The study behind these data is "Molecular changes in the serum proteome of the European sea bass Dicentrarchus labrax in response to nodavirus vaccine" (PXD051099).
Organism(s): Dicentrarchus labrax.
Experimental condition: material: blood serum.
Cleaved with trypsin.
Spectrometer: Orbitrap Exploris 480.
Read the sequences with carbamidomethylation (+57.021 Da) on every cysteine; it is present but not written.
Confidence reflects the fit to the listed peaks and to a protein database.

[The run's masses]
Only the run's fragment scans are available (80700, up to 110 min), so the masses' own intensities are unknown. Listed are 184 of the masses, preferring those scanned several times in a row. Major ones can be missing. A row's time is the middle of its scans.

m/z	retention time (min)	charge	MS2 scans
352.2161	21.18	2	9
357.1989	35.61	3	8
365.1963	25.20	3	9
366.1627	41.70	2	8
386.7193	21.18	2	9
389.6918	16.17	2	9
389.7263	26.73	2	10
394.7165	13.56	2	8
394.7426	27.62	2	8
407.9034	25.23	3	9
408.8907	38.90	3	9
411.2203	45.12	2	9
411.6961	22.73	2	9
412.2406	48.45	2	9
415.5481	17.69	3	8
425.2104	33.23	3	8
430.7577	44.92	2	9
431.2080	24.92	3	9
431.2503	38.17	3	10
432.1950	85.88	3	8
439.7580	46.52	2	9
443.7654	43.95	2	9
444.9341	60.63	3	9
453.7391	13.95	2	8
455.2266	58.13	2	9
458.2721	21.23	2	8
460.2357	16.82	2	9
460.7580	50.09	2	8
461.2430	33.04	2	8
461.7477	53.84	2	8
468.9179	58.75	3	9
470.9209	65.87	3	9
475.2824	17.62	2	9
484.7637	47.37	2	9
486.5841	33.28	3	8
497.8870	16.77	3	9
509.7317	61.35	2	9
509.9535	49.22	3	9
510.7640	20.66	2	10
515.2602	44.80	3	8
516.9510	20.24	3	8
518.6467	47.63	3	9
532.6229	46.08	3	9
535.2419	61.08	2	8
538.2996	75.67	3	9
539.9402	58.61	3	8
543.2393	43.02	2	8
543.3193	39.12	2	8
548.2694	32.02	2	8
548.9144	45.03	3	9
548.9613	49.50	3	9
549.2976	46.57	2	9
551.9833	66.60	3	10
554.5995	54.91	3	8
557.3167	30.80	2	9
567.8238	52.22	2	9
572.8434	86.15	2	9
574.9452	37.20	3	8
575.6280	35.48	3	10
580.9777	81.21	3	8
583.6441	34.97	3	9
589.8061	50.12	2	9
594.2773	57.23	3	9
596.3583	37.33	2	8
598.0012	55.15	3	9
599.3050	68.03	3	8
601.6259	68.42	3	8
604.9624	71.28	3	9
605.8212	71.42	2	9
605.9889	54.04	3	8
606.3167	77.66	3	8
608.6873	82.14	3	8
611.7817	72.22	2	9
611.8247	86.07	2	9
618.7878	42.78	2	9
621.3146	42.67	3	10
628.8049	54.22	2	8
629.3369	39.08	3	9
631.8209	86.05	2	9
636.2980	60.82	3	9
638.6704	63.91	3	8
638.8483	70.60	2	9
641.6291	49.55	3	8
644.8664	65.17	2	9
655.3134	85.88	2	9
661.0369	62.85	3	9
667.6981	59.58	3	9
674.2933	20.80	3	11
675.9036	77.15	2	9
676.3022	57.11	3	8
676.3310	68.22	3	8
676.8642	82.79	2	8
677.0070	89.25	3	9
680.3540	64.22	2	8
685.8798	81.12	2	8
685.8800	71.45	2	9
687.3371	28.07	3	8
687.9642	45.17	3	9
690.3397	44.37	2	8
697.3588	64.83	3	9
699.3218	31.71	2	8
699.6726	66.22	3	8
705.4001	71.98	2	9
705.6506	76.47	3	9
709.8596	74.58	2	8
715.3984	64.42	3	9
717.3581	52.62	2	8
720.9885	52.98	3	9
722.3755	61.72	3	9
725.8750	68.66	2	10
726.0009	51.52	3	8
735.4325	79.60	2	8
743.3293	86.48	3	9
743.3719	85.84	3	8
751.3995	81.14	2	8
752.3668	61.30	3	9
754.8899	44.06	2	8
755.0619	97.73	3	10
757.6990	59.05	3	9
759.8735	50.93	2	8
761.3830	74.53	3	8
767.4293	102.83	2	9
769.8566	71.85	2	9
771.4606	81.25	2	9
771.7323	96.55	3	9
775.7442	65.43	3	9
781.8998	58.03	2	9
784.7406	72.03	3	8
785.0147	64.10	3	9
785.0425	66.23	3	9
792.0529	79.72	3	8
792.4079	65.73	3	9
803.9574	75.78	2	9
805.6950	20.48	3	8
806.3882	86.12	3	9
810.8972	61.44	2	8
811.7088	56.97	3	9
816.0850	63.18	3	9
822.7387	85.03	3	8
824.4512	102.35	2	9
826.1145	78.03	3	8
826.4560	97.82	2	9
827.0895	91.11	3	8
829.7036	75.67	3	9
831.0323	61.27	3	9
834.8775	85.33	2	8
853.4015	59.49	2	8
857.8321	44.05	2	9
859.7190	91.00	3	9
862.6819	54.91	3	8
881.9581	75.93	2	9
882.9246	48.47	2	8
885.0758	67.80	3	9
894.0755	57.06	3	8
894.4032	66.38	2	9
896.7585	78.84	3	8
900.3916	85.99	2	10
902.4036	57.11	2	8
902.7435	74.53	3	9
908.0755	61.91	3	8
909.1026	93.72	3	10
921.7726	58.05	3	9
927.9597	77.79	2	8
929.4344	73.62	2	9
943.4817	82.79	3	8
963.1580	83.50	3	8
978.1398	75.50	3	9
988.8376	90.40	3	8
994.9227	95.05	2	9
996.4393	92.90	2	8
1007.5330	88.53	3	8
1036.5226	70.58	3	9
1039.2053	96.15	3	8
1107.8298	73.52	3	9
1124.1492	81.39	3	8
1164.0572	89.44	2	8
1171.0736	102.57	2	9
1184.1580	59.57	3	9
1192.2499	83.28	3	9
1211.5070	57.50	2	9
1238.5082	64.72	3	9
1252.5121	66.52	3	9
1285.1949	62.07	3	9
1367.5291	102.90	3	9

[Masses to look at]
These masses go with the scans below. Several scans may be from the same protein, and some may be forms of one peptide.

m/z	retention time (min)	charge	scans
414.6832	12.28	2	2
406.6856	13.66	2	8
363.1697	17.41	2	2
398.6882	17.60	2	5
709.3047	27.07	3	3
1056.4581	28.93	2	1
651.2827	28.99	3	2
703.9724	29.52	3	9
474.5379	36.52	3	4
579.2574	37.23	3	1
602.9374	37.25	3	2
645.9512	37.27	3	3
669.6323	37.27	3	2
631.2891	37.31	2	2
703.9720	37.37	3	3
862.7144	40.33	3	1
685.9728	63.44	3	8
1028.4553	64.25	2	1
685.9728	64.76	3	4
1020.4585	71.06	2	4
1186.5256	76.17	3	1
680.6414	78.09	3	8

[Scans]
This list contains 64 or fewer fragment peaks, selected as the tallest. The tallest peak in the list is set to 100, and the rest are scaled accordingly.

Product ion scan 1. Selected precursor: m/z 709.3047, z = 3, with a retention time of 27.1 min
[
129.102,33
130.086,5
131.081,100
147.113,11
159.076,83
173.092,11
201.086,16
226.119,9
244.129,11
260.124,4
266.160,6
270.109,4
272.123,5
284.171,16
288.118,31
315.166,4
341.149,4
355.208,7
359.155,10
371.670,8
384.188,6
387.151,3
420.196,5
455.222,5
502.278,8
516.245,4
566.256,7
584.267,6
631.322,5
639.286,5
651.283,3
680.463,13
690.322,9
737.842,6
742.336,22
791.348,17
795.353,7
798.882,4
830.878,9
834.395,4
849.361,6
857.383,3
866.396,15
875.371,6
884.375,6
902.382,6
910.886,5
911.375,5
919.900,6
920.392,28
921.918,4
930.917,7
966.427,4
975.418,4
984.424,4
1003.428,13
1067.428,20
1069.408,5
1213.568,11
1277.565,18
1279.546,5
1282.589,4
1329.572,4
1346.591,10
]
Peak annotations: no ion series assigned
Leading candidate: unknown

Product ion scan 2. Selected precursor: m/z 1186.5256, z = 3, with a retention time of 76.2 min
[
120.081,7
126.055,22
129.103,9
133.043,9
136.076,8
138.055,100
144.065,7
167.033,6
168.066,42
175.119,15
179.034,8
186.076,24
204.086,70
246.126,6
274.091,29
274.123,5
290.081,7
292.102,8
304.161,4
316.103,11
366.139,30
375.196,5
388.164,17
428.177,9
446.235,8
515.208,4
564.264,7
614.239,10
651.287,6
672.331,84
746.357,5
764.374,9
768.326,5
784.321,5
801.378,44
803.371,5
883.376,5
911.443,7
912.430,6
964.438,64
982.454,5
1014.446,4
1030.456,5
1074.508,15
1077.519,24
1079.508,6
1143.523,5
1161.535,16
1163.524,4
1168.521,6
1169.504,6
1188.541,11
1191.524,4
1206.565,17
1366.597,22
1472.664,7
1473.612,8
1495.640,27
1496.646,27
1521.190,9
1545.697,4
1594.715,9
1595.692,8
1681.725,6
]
Peak annotations:
Imm-F	120.08
Imm-C(cam)	133.04
Imm-Y	136.08
y1	175.12
b5-NH3(2+)	274.12
internal EC	290.08
y2	304.16
y3	375.20
internal PTND	428.18
y4	446.24
b5	564.26
internal PTNDAD	614.24
b6	651.29
y6	672.33
b7-H2O	746.36
b7	764.37
y7	801.38
y15-NH3(2+)	883.38
b8	911.44
y8	964.44
b9	1074.51
y9	1077.52
b10-H2O	1143.52
b10	1161.54
y10-H2O	1188.54
y10	1206.57
y11	1366.60
y12	1495.64
y12 13C	1496.65
y13	1594.72
y14	1681.73
Leading candidate: GFCKASLFYSPTNDADTSVECEIYEPEAAER as its M+1 isotope
Confidence: 0.98
Other contenders: none found

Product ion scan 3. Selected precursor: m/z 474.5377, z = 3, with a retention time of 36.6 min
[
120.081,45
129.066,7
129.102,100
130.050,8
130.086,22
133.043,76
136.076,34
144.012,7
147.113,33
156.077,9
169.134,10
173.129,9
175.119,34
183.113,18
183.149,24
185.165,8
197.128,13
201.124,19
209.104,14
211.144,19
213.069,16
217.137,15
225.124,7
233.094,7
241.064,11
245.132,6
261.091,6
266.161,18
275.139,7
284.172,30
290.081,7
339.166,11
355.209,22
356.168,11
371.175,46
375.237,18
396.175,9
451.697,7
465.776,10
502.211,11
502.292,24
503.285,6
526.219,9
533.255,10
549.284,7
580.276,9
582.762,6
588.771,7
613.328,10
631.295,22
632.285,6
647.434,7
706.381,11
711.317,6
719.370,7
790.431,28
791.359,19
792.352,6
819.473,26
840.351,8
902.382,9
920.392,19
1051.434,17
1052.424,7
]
Peak annotations:
Imm-F	120.08
y1-H2O	129.10
y1-NH3	130.09
a1	133.04
y1	147.11
y2-H2O	266.16
y2	284.17
y3	355.21
b3	371.18
y6(2+)	396.18
y7-H2O(2+)	451.70
b4	502.21
y8(2+)	526.22
y9(2+)	582.76
y7-H2O	902.38
y7	920.39
y8	1051.43
Leading candidate: CPLMECEFAHK
Confidence: 0.99
Other contenders: none found

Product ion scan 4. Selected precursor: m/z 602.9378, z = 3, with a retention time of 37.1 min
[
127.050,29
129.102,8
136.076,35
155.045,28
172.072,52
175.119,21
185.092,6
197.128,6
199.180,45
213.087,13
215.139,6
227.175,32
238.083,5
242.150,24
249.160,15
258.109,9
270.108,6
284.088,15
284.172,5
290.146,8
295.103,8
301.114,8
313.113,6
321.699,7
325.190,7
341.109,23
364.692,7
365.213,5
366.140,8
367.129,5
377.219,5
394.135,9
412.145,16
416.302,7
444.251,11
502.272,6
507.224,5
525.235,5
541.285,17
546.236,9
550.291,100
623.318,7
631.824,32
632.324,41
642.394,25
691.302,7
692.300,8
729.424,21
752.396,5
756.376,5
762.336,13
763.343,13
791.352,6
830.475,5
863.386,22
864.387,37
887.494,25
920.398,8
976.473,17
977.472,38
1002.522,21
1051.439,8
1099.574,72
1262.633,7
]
Relative to scan 3, the neutral mass is about 385.20 Da heavier. The peaks in common include scan 3's y2, y7 and y8. Moved by the same mass: scan 3's b3 to 756.38 (b7 here).
Peak annotations:
y1-H2O	129.10
b4-NH3(2+)	185.09
b3	258.11
y2	284.17
y4	502.27
b5	546.24
b7	756.38
y6	791.35
y7	920.40
y8	1051.44
Leading candidate: AADKCPLMECEFAHK
Confidence: 0.90
Other contenders: none found

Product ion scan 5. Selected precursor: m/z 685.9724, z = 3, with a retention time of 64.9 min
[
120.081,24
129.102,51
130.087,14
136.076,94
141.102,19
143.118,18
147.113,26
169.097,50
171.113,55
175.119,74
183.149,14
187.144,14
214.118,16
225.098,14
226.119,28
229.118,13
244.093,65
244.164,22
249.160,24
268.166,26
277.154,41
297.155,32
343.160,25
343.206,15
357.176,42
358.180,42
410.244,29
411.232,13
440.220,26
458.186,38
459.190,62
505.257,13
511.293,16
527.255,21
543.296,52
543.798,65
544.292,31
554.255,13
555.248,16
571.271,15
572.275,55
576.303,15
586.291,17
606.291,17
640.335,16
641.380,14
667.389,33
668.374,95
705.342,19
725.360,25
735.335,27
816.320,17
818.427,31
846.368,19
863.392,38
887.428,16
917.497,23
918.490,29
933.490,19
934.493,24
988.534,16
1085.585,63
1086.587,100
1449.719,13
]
Peak annotations:
y1-H2O	129.10
y1-NH3	130.09
Imm-Y	136.08
y1	147.11
y2	244.16
y5	606.29
y6	735.34
b6	816.32
y7-NH3	846.37
y7	863.39
Leading candidate: M[Oxidation]YYNVEYTIQETTCPK
Confidence: 0.90
Other contenders: none found

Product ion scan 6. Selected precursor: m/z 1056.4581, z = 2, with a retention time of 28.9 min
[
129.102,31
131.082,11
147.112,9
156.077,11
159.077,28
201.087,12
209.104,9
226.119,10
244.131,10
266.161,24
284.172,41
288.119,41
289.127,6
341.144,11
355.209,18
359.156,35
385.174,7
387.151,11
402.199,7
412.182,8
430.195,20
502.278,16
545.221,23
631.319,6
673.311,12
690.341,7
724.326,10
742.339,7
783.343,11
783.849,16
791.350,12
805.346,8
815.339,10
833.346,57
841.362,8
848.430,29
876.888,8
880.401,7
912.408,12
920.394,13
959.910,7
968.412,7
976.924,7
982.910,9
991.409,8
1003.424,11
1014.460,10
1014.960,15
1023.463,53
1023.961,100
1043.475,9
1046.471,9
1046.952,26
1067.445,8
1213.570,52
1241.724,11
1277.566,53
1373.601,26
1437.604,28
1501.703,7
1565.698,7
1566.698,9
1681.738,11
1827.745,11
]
Peak annotations:
y1-H2O	129.10
a2	131.08
y1	147.11
b2	159.08
internal AE	201.09
internal AH	209.10
internal DK	244.13
y2-H2O	266.16
y2	284.17
b3	288.12
b4-H2O	341.14
y3	355.21
b4	359.16
internal EAAD	387.15
a5	402.20
b5-H2O	412.18
b5	430.20
y4	502.28
b6	545.22
y5	631.32
b7	673.31
y12(2+)	783.34
y12(2+) 13C	783.85
y6	791.35
a8	805.35
b8-H2O	815.34
b8	833.35
y7	920.39
y17-NH3(2+)	1003.42
prec-CH4SO(2+)	1023.46
prec-CH4SO(2+) 13C	1023.96
b10	1043.48
prec-NH3(2+)	1046.95
y10-CH4SO	1213.57
y10	1277.57
y11-CH4SO	1373.60
y11	1437.60
y12-CH4SO	1501.70
y12	1565.70
y12 13C	1566.70
Leading candidate: SAEAADKCPLM[Oxidation]ECEFAHK as its M+2 isotope
Confidence: 0.99
Other contenders: none found

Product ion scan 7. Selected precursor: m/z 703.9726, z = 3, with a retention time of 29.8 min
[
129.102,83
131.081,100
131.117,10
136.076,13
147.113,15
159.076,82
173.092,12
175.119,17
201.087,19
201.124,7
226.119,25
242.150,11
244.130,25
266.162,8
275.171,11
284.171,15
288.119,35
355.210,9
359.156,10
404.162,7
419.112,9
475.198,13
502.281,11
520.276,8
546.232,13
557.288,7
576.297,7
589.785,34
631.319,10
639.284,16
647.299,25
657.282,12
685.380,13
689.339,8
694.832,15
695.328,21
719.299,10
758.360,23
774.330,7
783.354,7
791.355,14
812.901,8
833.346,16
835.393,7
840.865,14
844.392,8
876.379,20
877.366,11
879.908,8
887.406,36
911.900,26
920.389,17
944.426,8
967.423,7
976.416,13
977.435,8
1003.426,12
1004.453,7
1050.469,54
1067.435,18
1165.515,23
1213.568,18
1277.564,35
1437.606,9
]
Compared with scan 4, the neutral mass is about 303.10 Da heavier. Shared peaks include that scan's y2, y4, y6 and y7.
Peak annotations:
y1-H2O	129.10
a2	131.08
y1	147.11
b2	159.08
internal AE-CO	173.09
internal AE	201.09
internal DK	244.13
y2-H2O	266.16
y2	284.17
b3	288.12
y3	355.21
b4	359.16
internal DKC	404.16
internal ADKC	475.20
y4	502.28
y5	631.32
y10(2+)	639.28
y11(2+)	719.30
y6-NH3	774.33
y12(2+)	783.35
y6	791.36
b8	833.35
y13(2+)	840.87
y14(2+)	876.38
y15(2+)	911.90
y7	920.39
y16-CH4SO(2+)	944.43
y16-H2O(2+)	967.42
y16(2+)	976.42
y17-NH3(2+)	1003.43
y8	1067.44
y10-CH4SO	1213.57
y10	1277.56
y11	1437.61
Leading candidate: SAEAADKCPLM[Oxidation]ECEFAHK
Confidence: 0.99
Other contenders: none found

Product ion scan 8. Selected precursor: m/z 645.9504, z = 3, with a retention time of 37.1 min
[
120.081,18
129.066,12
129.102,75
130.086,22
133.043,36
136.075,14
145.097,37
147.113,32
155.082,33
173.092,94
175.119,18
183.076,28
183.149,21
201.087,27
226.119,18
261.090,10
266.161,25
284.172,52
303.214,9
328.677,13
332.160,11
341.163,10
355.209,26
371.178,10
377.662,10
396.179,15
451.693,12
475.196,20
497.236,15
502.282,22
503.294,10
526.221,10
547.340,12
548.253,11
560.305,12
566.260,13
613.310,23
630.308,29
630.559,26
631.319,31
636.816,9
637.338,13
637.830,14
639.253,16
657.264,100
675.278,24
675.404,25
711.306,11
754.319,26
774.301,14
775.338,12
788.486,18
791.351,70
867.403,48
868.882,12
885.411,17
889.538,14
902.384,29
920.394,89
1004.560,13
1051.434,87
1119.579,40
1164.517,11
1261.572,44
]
Against scan 4, this peptide measures about 129.04 Da heavier. Recurring here: scan 4's y2, y4, y6, y7 and y8. Moved by the same mass: that scan's b5 to 675.28 (b6 here), b7 to 885.41 (b8 here).
Peak annotations:
Imm-F	120.08
y1-H2O	129.10
y1-NH3	130.09
Imm-C(cam)	133.04
y1	147.11
a2	173.09
b2-H2O	183.08
b2	201.09
internal ME	261.09
y2-H2O	266.16
y2	284.17
y3	355.21
internal CPL	371.18
b7-H2O(2+)	377.66
y6(2+)	396.18
y7-H2O(2+)	451.69
internal ADKC	475.20
b5-H2O	497.24
y4	502.28
y8(2+)	526.22
y5-H2O	613.31
y5	631.32
b6-H2O	657.26
b6	675.28
y11(2+)	711.31
b7-H2O	754.32
y6	791.35
b8-H2O	867.40
b8	885.41
y7-H2O	902.38
y7	920.39
y8	1051.43
y9	1164.52
y10	1261.57
Leading candidate: EAADKCPLMECEFAHK
Confidence: 0.99
Other contenders: none found

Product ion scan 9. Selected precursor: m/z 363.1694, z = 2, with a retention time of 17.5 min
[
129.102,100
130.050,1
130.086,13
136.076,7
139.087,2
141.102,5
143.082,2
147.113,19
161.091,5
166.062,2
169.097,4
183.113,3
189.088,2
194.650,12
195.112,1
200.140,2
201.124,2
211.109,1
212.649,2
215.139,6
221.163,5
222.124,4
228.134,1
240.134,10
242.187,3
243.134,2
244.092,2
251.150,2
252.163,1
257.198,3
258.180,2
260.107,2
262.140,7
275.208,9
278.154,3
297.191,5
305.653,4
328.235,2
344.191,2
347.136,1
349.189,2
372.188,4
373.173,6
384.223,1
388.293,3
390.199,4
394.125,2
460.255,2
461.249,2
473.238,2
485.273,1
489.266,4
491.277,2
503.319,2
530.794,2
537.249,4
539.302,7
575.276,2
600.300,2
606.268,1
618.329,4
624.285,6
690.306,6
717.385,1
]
Peak annotations:
y1-H2O	129.10
y1-NH3	130.09
y1	147.11
a2	161.09
b2	189.09
y2	278.15
y3	349.19
y5	537.25
y6-H2O	606.27
y6	624.29
Leading candidate: TSGMAMK
Confidence: 0.98
Other contenders: none found

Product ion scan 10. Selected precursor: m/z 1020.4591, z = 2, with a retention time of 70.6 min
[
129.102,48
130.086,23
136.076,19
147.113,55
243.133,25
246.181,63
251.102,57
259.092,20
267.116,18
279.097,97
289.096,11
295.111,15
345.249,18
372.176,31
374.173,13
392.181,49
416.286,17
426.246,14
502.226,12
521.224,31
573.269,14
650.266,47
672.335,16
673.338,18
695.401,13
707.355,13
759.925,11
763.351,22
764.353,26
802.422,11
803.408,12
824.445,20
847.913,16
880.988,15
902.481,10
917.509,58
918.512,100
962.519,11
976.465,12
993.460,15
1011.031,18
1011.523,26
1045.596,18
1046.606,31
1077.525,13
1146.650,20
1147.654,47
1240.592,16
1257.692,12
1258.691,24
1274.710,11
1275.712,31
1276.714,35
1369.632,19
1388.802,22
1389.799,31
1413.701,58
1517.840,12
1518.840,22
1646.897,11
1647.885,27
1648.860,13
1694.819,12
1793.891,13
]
Peak annotations:
y1-H2O	129.10
y1-NH3	130.09
Imm-Y	136.08
y1	147.11
a2	267.12
b2	295.11
y9	1077.53
y10	1240.59
y11	1369.63
Leading candidate: MYYNVEYTIQETTCPK
Confidence: 0.90
Other contenders: none found

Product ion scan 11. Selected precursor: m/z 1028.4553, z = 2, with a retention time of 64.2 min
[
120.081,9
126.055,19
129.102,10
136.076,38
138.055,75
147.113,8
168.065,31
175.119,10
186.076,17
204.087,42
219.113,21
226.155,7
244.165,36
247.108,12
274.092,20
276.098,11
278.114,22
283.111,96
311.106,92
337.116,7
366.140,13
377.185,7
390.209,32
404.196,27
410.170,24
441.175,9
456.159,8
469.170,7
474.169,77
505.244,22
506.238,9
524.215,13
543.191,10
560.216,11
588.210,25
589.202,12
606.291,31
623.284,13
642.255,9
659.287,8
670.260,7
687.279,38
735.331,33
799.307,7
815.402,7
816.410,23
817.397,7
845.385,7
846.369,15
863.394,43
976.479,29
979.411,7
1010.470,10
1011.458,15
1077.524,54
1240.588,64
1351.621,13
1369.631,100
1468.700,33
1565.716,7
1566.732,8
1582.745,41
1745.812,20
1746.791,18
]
The same neutral mass as scan 5, at another charge. The peaks in common include scan 5's y1, y2, y5, y6 and y7.
Peak annotations:
y1-H2O	129.10
Imm-Y	136.08
y1	147.11
y2-H2O	226.16
y2	244.17
b2-CH4SO	247.11
internal YN	278.11
a2	283.11
b2	311.11
internal YNV	377.19
y3	404.20
b3-CH4SO	410.17
internal YYN	441.18
b3-H2O	456.16
b3	474.17
y4	505.24
b4-CH4SO	524.22
a4	560.22
b4	588.21
y5	606.29
b5-CH4SO	623.28
a5	659.29
b5-NH3	670.26
b5	687.28
y6	735.33
y7-H2O	845.39
y7-NH3	846.37
y7	863.39
y8	976.48
y9	1077.52
y10	1240.59
y11-H2O	1351.62
y11	1369.63
y12	1468.70
y13-NH3	1565.72
y13-NH3 13C	1566.73
y13	1582.75
y14	1745.81
Leading candidate: M[Oxidation]YYNVEYTIQETTCPK
Confidence: 0.99
Other contenders: none found

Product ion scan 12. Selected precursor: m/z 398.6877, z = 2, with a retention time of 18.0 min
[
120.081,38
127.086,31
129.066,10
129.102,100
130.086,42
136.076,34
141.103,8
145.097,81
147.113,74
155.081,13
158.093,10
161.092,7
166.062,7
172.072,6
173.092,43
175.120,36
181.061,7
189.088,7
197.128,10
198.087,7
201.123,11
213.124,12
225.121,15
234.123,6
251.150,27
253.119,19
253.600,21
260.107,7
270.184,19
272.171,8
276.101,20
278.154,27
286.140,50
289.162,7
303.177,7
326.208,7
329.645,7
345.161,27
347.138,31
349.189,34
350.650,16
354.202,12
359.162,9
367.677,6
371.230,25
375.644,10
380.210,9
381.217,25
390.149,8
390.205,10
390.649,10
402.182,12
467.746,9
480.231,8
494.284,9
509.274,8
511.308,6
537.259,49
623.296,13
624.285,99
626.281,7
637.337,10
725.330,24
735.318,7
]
Compared with scan 9, the neutral mass is about 71.04 Da heavier. The peaks in common include that scan's y1, y2, y3 and y6.
Peak annotations:
y1-H2O	129.10
y1-NH3	130.09
a2	145.10
y1	147.11
b2-H2O	155.08
b2	173.09
internal GMA	260.11
internal SGM	276.10
y2	278.15
internal SGMA	347.14
y3	349.19
y4	480.23
y6	624.29
y7	725.33
Leading candidate: ATSGMAMK
Confidence: 0.99
Other contenders: none found

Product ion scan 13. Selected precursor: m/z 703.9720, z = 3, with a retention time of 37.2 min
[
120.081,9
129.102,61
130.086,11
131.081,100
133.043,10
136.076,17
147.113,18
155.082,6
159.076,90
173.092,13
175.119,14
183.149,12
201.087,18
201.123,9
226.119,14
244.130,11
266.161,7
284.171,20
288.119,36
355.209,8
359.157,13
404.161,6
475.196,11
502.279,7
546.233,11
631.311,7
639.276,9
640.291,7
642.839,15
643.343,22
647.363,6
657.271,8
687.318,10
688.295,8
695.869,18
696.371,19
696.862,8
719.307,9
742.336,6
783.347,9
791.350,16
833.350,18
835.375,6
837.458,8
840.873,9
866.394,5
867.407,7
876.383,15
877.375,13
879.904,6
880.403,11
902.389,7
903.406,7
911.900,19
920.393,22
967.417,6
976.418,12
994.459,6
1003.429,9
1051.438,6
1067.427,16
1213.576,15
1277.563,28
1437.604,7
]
Same precursor as scan 7, but 7 min later. The peaks in common include that scan's y10, y11, y11(2+), y12(2+), y13(2+), y14(2+), y15(2+) and y16(2+).
Peak annotations:
Imm-F	120.08
y1-H2O	129.10
y1-NH3	130.09
a2	131.08
Imm-C(cam)	133.04
y1	147.11
b2	159.08
internal AE-CO	173.09
internal AE	201.09
internal DK	244.13
y2-H2O	266.16
y2	284.17
b3	288.12
y3	355.21
b4	359.16
internal DKC	404.16
internal ADKC	475.20
y4	502.28
y11(2+)	719.31
y12(2+)	783.35
y6	791.35
b8	833.35
y13(2+)	840.87
y14(2+)	876.38
y15-CH4SO(2+)	879.90
y15-CH4SO(2+) 13C	880.40
y7-H2O	902.39
y15(2+)	911.90
y7	920.39
y16-H2O(2+)	967.42
y16(2+)	976.42
y17-NH3(2+)	1003.43
y8	1067.43
y10	1277.56
y11	1437.60
Leading candidate: SAEAADKCPLM[Oxidation]ECEFAHK
Confidence: 0.99
Other contenders: none found

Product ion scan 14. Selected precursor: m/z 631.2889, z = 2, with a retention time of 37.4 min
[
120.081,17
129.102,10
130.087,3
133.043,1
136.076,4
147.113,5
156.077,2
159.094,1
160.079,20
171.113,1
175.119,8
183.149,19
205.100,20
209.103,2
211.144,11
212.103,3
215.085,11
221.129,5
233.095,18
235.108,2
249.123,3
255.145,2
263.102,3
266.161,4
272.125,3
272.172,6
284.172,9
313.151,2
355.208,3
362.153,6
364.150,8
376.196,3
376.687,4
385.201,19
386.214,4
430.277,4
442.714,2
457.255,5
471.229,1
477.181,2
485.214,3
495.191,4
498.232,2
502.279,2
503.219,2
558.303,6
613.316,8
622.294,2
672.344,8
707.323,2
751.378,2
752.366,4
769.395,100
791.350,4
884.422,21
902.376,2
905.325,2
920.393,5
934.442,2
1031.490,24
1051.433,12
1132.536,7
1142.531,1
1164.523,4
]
Compared with scan 3, the neutral mass is about 160.03 Da lighter. Recurring here: scan 3's y1, y2, y3, y7 and y8. Moved by the same mass: scan 3's b3 to 211.14 (b2 here).
Peak annotations:
Imm-F	120.08
y1-H2O	129.10
y1-NH3	130.09
Imm-C(cam)	133.04
y1	147.11
a2	183.15
b2	211.14
y2-H2O	266.16
y2	284.17
y3	355.21
b4	471.23
internal EFAH	485.21
y4	502.28
y6	791.35
y7-H2O	902.38
y7	920.39
y8	1051.43
y9	1164.52
Leading candidate: PLMECEFAHK
Confidence: 0.99
Other contenders: none found

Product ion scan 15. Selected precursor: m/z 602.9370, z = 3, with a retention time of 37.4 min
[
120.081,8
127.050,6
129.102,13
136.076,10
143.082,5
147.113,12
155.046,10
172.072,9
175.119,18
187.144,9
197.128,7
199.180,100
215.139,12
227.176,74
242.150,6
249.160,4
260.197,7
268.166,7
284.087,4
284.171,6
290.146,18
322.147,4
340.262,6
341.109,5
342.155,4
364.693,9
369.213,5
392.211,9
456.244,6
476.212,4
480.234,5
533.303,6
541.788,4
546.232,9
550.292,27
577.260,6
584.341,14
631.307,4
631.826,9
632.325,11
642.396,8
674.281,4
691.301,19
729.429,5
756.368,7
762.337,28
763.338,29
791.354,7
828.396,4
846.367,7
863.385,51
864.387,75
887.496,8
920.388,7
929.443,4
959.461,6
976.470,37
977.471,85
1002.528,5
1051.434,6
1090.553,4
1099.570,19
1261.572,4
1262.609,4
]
The same precursor as scan 4 and at about the same time. Recurring here: scan 4's b5, b7, y2, y6, y7 and y8.
Peak annotations:
Imm-F	120.08
y1-H2O	129.10
b2	143.08
y1	147.11
y2	284.17
b6(2+)	322.15
b5	546.23
b7	756.37
y6	791.35
y7	920.39
y8	1051.43
y10	1261.57
Leading candidate: AADKCPLMECEFAHK
Confidence: 0.90
Other contenders: none found

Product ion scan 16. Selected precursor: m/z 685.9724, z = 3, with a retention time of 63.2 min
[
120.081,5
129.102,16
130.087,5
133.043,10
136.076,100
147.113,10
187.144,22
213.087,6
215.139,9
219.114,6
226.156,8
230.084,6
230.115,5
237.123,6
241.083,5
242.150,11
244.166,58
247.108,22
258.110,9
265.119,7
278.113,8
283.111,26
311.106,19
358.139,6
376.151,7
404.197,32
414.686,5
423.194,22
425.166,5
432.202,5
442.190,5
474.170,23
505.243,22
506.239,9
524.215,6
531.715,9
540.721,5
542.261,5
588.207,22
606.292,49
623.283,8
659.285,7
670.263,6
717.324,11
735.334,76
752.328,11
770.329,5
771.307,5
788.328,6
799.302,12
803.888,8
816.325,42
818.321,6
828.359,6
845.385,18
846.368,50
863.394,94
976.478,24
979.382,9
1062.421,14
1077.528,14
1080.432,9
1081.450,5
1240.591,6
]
Same precursor as scan 5, but 2 min earlier. Shared peaks include scan 5's b6, y1, y2, y5, y6 and y7.
Peak annotations:
y1-H2O	129.10
y1-NH3	130.09
Imm-C(cam)	133.04
Imm-Y	136.08
y1	147.11
internal TI-CO	187.14
internal TI	215.14
y2-H2O	226.16
internal QE-CO	230.12
internal YT-CO	237.12
internal IQ	242.15
y2	244.17
b2-CH4SO	247.11
internal QE	258.11
internal YT	265.12
internal YN	278.11
a2	283.11
b2	311.11
y3	404.20
y7-H2O(2+)	423.19
y7(2+)	432.20
b3	474.17
y4	505.24
b4-CH4SO	524.22
b4	588.21
y5	606.29
b5-CH4SO	623.28
y6-H2O	717.32
y6	735.33
b6-CH4SO	752.33
a6	788.33
b6-NH3	799.30
b6	816.33
y7-H2O	845.39
y7-NH3	846.37
y7	863.39
y8	976.48
b7	979.38
b8-H2O	1062.42
y9	1077.53
b8	1080.43
y10	1240.59
Leading candidate: M[Oxidation]YYNVEYTIQETTCPK
Confidence: 0.99
Other contenders: none found

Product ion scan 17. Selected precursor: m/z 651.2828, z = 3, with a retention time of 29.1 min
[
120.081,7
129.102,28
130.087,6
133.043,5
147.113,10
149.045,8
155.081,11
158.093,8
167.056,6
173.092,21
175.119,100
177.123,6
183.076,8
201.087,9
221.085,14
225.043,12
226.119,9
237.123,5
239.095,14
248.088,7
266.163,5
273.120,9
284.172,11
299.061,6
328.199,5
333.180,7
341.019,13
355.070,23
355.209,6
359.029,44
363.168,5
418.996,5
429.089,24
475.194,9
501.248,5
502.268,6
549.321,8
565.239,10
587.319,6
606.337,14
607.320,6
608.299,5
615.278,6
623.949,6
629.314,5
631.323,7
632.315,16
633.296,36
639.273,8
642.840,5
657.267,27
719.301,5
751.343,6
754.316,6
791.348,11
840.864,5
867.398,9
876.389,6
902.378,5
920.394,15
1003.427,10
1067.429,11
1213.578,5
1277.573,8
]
Compared with scan 8, the neutral mass is about 16.00 Da heavier. The peaks in common include scan 8's b2, y1, y2, y3, y5, y6 and y7. Shifted by that mass, divided by the ion's charge: that scan's y8 to 1067.43, y10 to 1277.57, y11(2+) to 719.30.
Peak annotations:
Imm-F	120.08
y1-H2O	129.10
y1-NH3	130.09
Imm-C(cam)	133.04
y1	147.11
a2	173.09
b2-H2O	183.08
b2	201.09
y2-H2O	266.16
y2	284.17
y3	355.21
internal ADKC	475.19
y5	631.32
b6-H2O	657.27
y11(2+)	719.30
b7-H2O	754.32
y6	791.35
y13(2+)	840.86
b8-H2O	867.40
y14(2+)	876.39
y7-H2O	902.38
y7	920.39
y8-CH4SO	1003.43
y8	1067.43
y10	1277.57
Leading candidate: EAADKCPLM[Oxidation]ECEFAHK
Confidence: 0.99
Other contenders: none found

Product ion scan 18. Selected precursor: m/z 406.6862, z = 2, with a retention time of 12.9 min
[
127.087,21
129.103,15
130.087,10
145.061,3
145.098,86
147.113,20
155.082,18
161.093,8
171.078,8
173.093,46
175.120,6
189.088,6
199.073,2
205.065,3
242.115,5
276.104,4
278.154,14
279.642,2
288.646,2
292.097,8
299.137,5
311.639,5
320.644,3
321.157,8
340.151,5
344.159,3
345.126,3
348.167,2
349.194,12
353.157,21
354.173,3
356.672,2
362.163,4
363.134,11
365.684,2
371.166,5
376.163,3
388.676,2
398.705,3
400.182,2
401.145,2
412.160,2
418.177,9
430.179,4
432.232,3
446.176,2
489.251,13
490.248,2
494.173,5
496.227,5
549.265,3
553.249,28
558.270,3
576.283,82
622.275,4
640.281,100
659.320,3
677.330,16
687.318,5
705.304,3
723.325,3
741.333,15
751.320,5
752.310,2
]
Against scan 12, this peptide measures about 16.00 Da heavier. Recurring here: that scan's b2, y1, y2 and y3. Shifted by that mass: that scan's y4 to 496.23, y6 to 640.28, y7 to 741.33.
Peak annotations:
y1-H2O	129.10
y1-NH3	130.09
internal SG	145.06
a2	145.10
y1	147.11
b2-H2O	155.08
internal TS-CO	161.09
internal TS-H2O	171.08
b2	173.09
internal TS	189.09
internal GM[Oxidation]	205.07
b3-H2O	242.12
internal GM[Oxidation]A	276.10
y2	278.15
y6-CH4SO(2+)	288.65
internal SGM[Oxidation]	292.10
b4-H2O	299.14
y6-H2O(2+)	311.64
y6(2+)	320.64
y3	349.19
y7-H2O(2+)	362.16
internal SGM[Oxidation]A	363.13
y7(2+)	371.17
b5-CH4SO	400.18
y4-CH4SO	432.23
b5-H2O	446.18
y5-CH4SO	489.25
y4	496.23
y5	553.25
y6-CH4SO	576.28
y6-H2O	622.28
y6	640.28
y7-CH4SO	677.33
y7-H2O	723.33
y7	741.33
Leading candidate: ATSGM[Oxidation]AMK
Confidence: 0.99
Other contenders: none found

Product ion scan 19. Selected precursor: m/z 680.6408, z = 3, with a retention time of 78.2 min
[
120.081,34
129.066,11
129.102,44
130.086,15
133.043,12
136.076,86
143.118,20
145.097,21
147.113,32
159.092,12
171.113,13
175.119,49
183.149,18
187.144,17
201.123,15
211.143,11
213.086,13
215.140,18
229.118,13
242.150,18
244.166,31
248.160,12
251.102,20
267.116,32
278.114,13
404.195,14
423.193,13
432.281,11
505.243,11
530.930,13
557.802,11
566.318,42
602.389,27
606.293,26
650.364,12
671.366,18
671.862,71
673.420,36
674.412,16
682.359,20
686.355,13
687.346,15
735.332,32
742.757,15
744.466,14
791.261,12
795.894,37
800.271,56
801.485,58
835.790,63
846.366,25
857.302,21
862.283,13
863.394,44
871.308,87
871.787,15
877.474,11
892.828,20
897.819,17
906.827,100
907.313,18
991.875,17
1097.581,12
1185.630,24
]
Compared with scan 5, this peptide measures about 15.99 Da lighter. The peaks in common include scan 5's y1, y2, y5, y6 and y7.
Peak annotations:
y1-H2O	129.10
y1-NH3	130.09
Imm-C(cam)	133.04
Imm-Y	136.08
y1	147.11
y2	244.17
a2	267.12
y3	404.20
y7-H2O(2+)	423.19
y4	505.24
y5	606.29
y6	735.33
y7-NH3	846.37
y7	863.39
Leading candidate: MYYNVEYTIQETTCPK
Confidence: 0.90
Other contenders: none found

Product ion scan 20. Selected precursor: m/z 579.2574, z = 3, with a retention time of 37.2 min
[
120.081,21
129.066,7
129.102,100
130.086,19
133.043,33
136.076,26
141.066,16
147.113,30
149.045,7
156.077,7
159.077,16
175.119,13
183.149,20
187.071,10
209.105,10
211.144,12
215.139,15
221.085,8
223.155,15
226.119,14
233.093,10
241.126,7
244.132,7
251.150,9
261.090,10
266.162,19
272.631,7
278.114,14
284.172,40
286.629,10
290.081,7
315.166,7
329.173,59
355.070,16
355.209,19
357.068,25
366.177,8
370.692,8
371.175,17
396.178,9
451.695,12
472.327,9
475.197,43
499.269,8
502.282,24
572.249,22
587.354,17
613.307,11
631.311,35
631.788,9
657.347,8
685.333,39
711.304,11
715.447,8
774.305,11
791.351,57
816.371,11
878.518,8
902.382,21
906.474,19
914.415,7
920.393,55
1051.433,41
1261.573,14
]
Compared with scan 15, the neutral mass is about 71.04 Da lighter. Shared peaks include scan 15's y1, y2, y6, y7, y8 and y10. Shifted by that mass, divided by the ion's charge: that scan's b5 to 475.20 (b4 here), b6(2+) to 286.63 (b5(2+) here), b7 to 685.33 (b6 here).
Peak annotations:
Imm-F	120.08
y1-H2O	129.10
y1-NH3	130.09
Imm-C(cam)	133.04
y1	147.11
a2	159.08
internal PL-CO	183.15
b2	187.07
internal AH	209.11
internal PL	211.14
internal ME-CO	233.09
internal ME	261.09
y2-H2O	266.16
b5-NH3(2+)	278.11
y2	284.17
b5(2+)	286.63
internal EC	290.08
b3	315.17
y3	355.21
internal CPL	371.18
y6(2+)	396.18
y7-H2O(2+)	451.70
b4	475.20
internal KCPL	499.27
y4	502.28
b5	572.25
y5-H2O	613.31
b6	685.33
y11(2+)	711.30
y6	791.35
b7	816.37
y7-H2O	902.38
y7	920.39
y8	1051.43
y10	1261.57
Leading candidate: ADKCPLMECEFAHK
Confidence: 0.99
Other contenders: none found

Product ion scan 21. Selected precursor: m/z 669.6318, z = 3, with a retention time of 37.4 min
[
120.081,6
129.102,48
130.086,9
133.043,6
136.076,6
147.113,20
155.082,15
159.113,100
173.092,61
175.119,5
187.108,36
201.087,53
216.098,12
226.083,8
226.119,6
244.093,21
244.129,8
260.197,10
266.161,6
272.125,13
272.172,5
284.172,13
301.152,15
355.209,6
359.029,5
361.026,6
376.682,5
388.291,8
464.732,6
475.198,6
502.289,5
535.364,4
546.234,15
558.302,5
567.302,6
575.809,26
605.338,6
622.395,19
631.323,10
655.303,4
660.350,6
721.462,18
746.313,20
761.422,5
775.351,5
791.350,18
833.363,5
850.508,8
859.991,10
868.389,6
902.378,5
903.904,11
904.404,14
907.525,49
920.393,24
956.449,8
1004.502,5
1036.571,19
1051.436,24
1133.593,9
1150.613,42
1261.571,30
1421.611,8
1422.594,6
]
Against scan 8, this peptide measures about 71.04 Da heavier. The peaks in common include that scan's y1, y2, y3, y5, y6, y7, y8 and y10. Shifted by that mass: that scan's b2 to 272.13 (b3 here), b6 to 746.31 (b7 here), b8 to 956.45 (b9 here).
Peak annotations:
Imm-F	120.08
y1-H2O	129.10
y1-NH3	130.09
Imm-C(cam)	133.04
y1	147.11
a2	173.09
b2	201.09
a3	244.13
y2-H2O	266.16
b3	272.13
y2	284.17
y3	355.21
internal ADKC	475.20
y5	631.32
b7	746.31
y12(2+)	775.35
y6	791.35
y14(2+)	868.39
y7-H2O	902.38
y15(2+)	903.90
y15(2+) 13C	904.40
y7	920.39
b9	956.45
y8	1051.44
y10	1261.57
y11	1421.61
Leading candidate: AEAADKCPLMECEFAHK
Confidence: 0.99
Other contenders: none found

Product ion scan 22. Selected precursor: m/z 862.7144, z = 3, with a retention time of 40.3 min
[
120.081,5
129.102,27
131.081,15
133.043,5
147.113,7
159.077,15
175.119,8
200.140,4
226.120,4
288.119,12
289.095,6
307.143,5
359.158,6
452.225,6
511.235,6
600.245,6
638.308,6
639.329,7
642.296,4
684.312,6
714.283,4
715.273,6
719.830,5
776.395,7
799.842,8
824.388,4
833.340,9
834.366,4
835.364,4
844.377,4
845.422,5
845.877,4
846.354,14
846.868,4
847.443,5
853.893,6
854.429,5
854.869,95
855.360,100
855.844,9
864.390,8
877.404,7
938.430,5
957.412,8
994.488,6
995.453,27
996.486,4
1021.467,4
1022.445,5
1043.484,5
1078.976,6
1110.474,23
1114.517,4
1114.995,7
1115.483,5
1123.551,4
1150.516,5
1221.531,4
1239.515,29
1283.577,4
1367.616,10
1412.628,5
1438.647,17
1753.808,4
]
Relative to scan 7, the neutral mass is about 476.23 Da heavier. Recurring here: that scan's b2, b3, b4, b8 and y1. Shifted by that mass, divided by the ion's charge: scan 7's y10 to 1753.81 (y14 here), y10(2+) to 877.40 (y14(2+) here), y11(2+) to 957.41 (y15(2+) here), y12(2+) to 1021.47 (y16(2+) here), y13(2+) to 1078.98 (y17(2+) here).
Peak annotations:
Imm-F	120.08
y1-H2O	129.10
a2	131.08
Imm-C(cam)	133.04
y1	147.11
b2	159.08
b3	288.12
y2	307.14
b4	359.16
y4	511.24
y5	639.33
y10(2+)	642.30
y6	776.40
b8	833.34
y14(2+)	877.40
y15(2+)	957.41
y8	994.49
y16(2+)	1021.47
b10	1043.48
y17(2+)	1078.98
y9	1123.55
y10	1283.58
y11	1412.63
y14	1753.81
Leading candidate: SAEAADKCPLMECEFAHKGFCK
Confidence: 0.99
Other contenders: none found

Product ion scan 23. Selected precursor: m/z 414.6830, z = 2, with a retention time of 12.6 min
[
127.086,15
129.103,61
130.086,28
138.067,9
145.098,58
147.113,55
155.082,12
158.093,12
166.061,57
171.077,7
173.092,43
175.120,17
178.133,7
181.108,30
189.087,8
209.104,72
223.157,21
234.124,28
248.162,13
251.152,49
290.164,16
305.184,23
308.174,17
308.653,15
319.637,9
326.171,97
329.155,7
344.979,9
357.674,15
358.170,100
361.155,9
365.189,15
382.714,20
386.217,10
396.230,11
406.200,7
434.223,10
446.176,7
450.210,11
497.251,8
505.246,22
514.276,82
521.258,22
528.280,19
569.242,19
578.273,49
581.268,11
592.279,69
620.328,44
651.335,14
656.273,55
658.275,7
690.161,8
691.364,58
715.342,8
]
Relative to scan 18, this peptide measures about 15.99 Da heavier. The peaks in common include scan 18's b2 and y1. Moved by the same mass: that scan's y3 to 365.19, y5 to 569.24, y6 to 656.27.
Peak annotations:
y1-H2O	129.10
y1-NH3	130.09
a2	145.10
y1	147.11
b2-H2O	155.08
b2	173.09
y6-H2O(2+)	319.64
y3	365.19
b5-H2O	446.18
y5-CH4SO	505.25
y5	569.24
y6-CH4SO	592.28
y6	656.27
Leading candidate: ATSGM[Oxidation]AM[Oxidation]K
Confidence: 0.99
Other contenders: none found
Likely co-fragmented peptide: HAVSEGTK, charge 2, m/z 414.71; its peaks: b2 209.10, y2 248.16, y3 305.18, b3 308.17, y4 434.22, y5 521.26, b6 581.27, y6 620.33, y7 691.36

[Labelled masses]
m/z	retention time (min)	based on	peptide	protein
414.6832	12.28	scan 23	ATSGM[Oxidation]AM[Oxidation]K	Cystatin fetuin-B-type domain-containing protein (A0A8P4G3X5)
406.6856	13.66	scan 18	ATSGM[Oxidation]AMK	Cystatin fetuin-B-type domain-containing protein (A0A8P4G3X5)
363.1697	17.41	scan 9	TSGMAMK	Cystatin fetuin-B-type domain-containing protein (A0A8P4G3X5)
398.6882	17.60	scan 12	ATSGMAMK	Cystatin fetuin-B-type domain-containing protein (A0A8P4G3X5)
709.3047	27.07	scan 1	not assigned	-
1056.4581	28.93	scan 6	SAEAADKCPLM[Oxidation]ECEFAHK as its M+2 isotope	Cystatin fetuin-B-type domain-containing protein (A0A8P4G3X5)
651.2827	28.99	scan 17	EAADKCPLM[Oxidation]ECEFAHK	Cystatin fetuin-B-type domain-containing protein (A0A8P4G3X5)
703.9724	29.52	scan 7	SAEAADKCPLM[Oxidation]ECEFAHK	Cystatin fetuin-B-type domain-containing protein (A0A8P4G3X5)
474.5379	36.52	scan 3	CPLMECEFAHK	Cystatin fetuin-B-type domain-containing protein (A0A8P4G3X5)
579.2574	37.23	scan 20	ADKCPLMECEFAHK	Cystatin fetuin-B-type domain-containing protein (A0A8P4G3X5)
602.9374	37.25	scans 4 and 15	AADKCPLMECEFAHK	Cystatin fetuin-B-type domain-containing protein (A0A8P4G3X5)
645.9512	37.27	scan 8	EAADKCPLMECEFAHK	Cystatin fetuin-B-type domain-containing protein (A0A8P4G3X5)
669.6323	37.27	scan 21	AEAADKCPLMECEFAHK	Cystatin fetuin-B-type domain-containing protein (A0A8P4G3X5)
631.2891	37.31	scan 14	PLMECEFAHK	Cystatin fetuin-B-type domain-containing protein (A0A8P4G3X5)
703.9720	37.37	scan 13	SAEAADKCPLM[Oxidation]ECEFAHK	Cystatin fetuin-B-type domain-containing protein (A0A8P4G3X5)
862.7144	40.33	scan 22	SAEAADKCPLMECEFAHKGFCK	Cystatin fetuin-B-type domain-containing protein (A0A8P4G3X5)
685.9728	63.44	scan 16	M[Oxidation]YYNVEYTIQETTCPK	Cystatin fetuin-B-type domain-containing protein (A0A8P4G3X5)
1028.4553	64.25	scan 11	M[Oxidation]YYNVEYTIQETTCPK	Cystatin fetuin-B-type domain-containing protein (A0A8P4G3X5)
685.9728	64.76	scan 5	M[Oxidation]YYNVEYTIQETTCPK	Cystatin fetuin-B-type domain-containing protein (A0A8P4G3X5)
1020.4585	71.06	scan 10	MYYNVEYTIQETTCPK	Cystatin fetuin-B-type domain-containing protein (A0A8P4G3X5)
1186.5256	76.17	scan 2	GFCKASLFYSPTNDADTSVECEIYEPEAAER as its M+1 isotope	Cystatin fetuin-B-type domain-containing protein (A0A8P4G3X5)
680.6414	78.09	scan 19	MYYNVEYTIQETTCPK	Cystatin fetuin-B-type domain-containing protein (A0A8P4G3X5)

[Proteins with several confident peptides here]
- Scans 2, 3, 4, 5, 6, 7, 8, 9, 10, 11, 12, 13, 14, 15, 16, 17, 18, 19, 20, 21, 22 and 23: 12 peptides of Cystatin fetuin-B-type domain-containing protein (A0A8P4G3X5). These scans cover residues 192-264 of its 508 residues.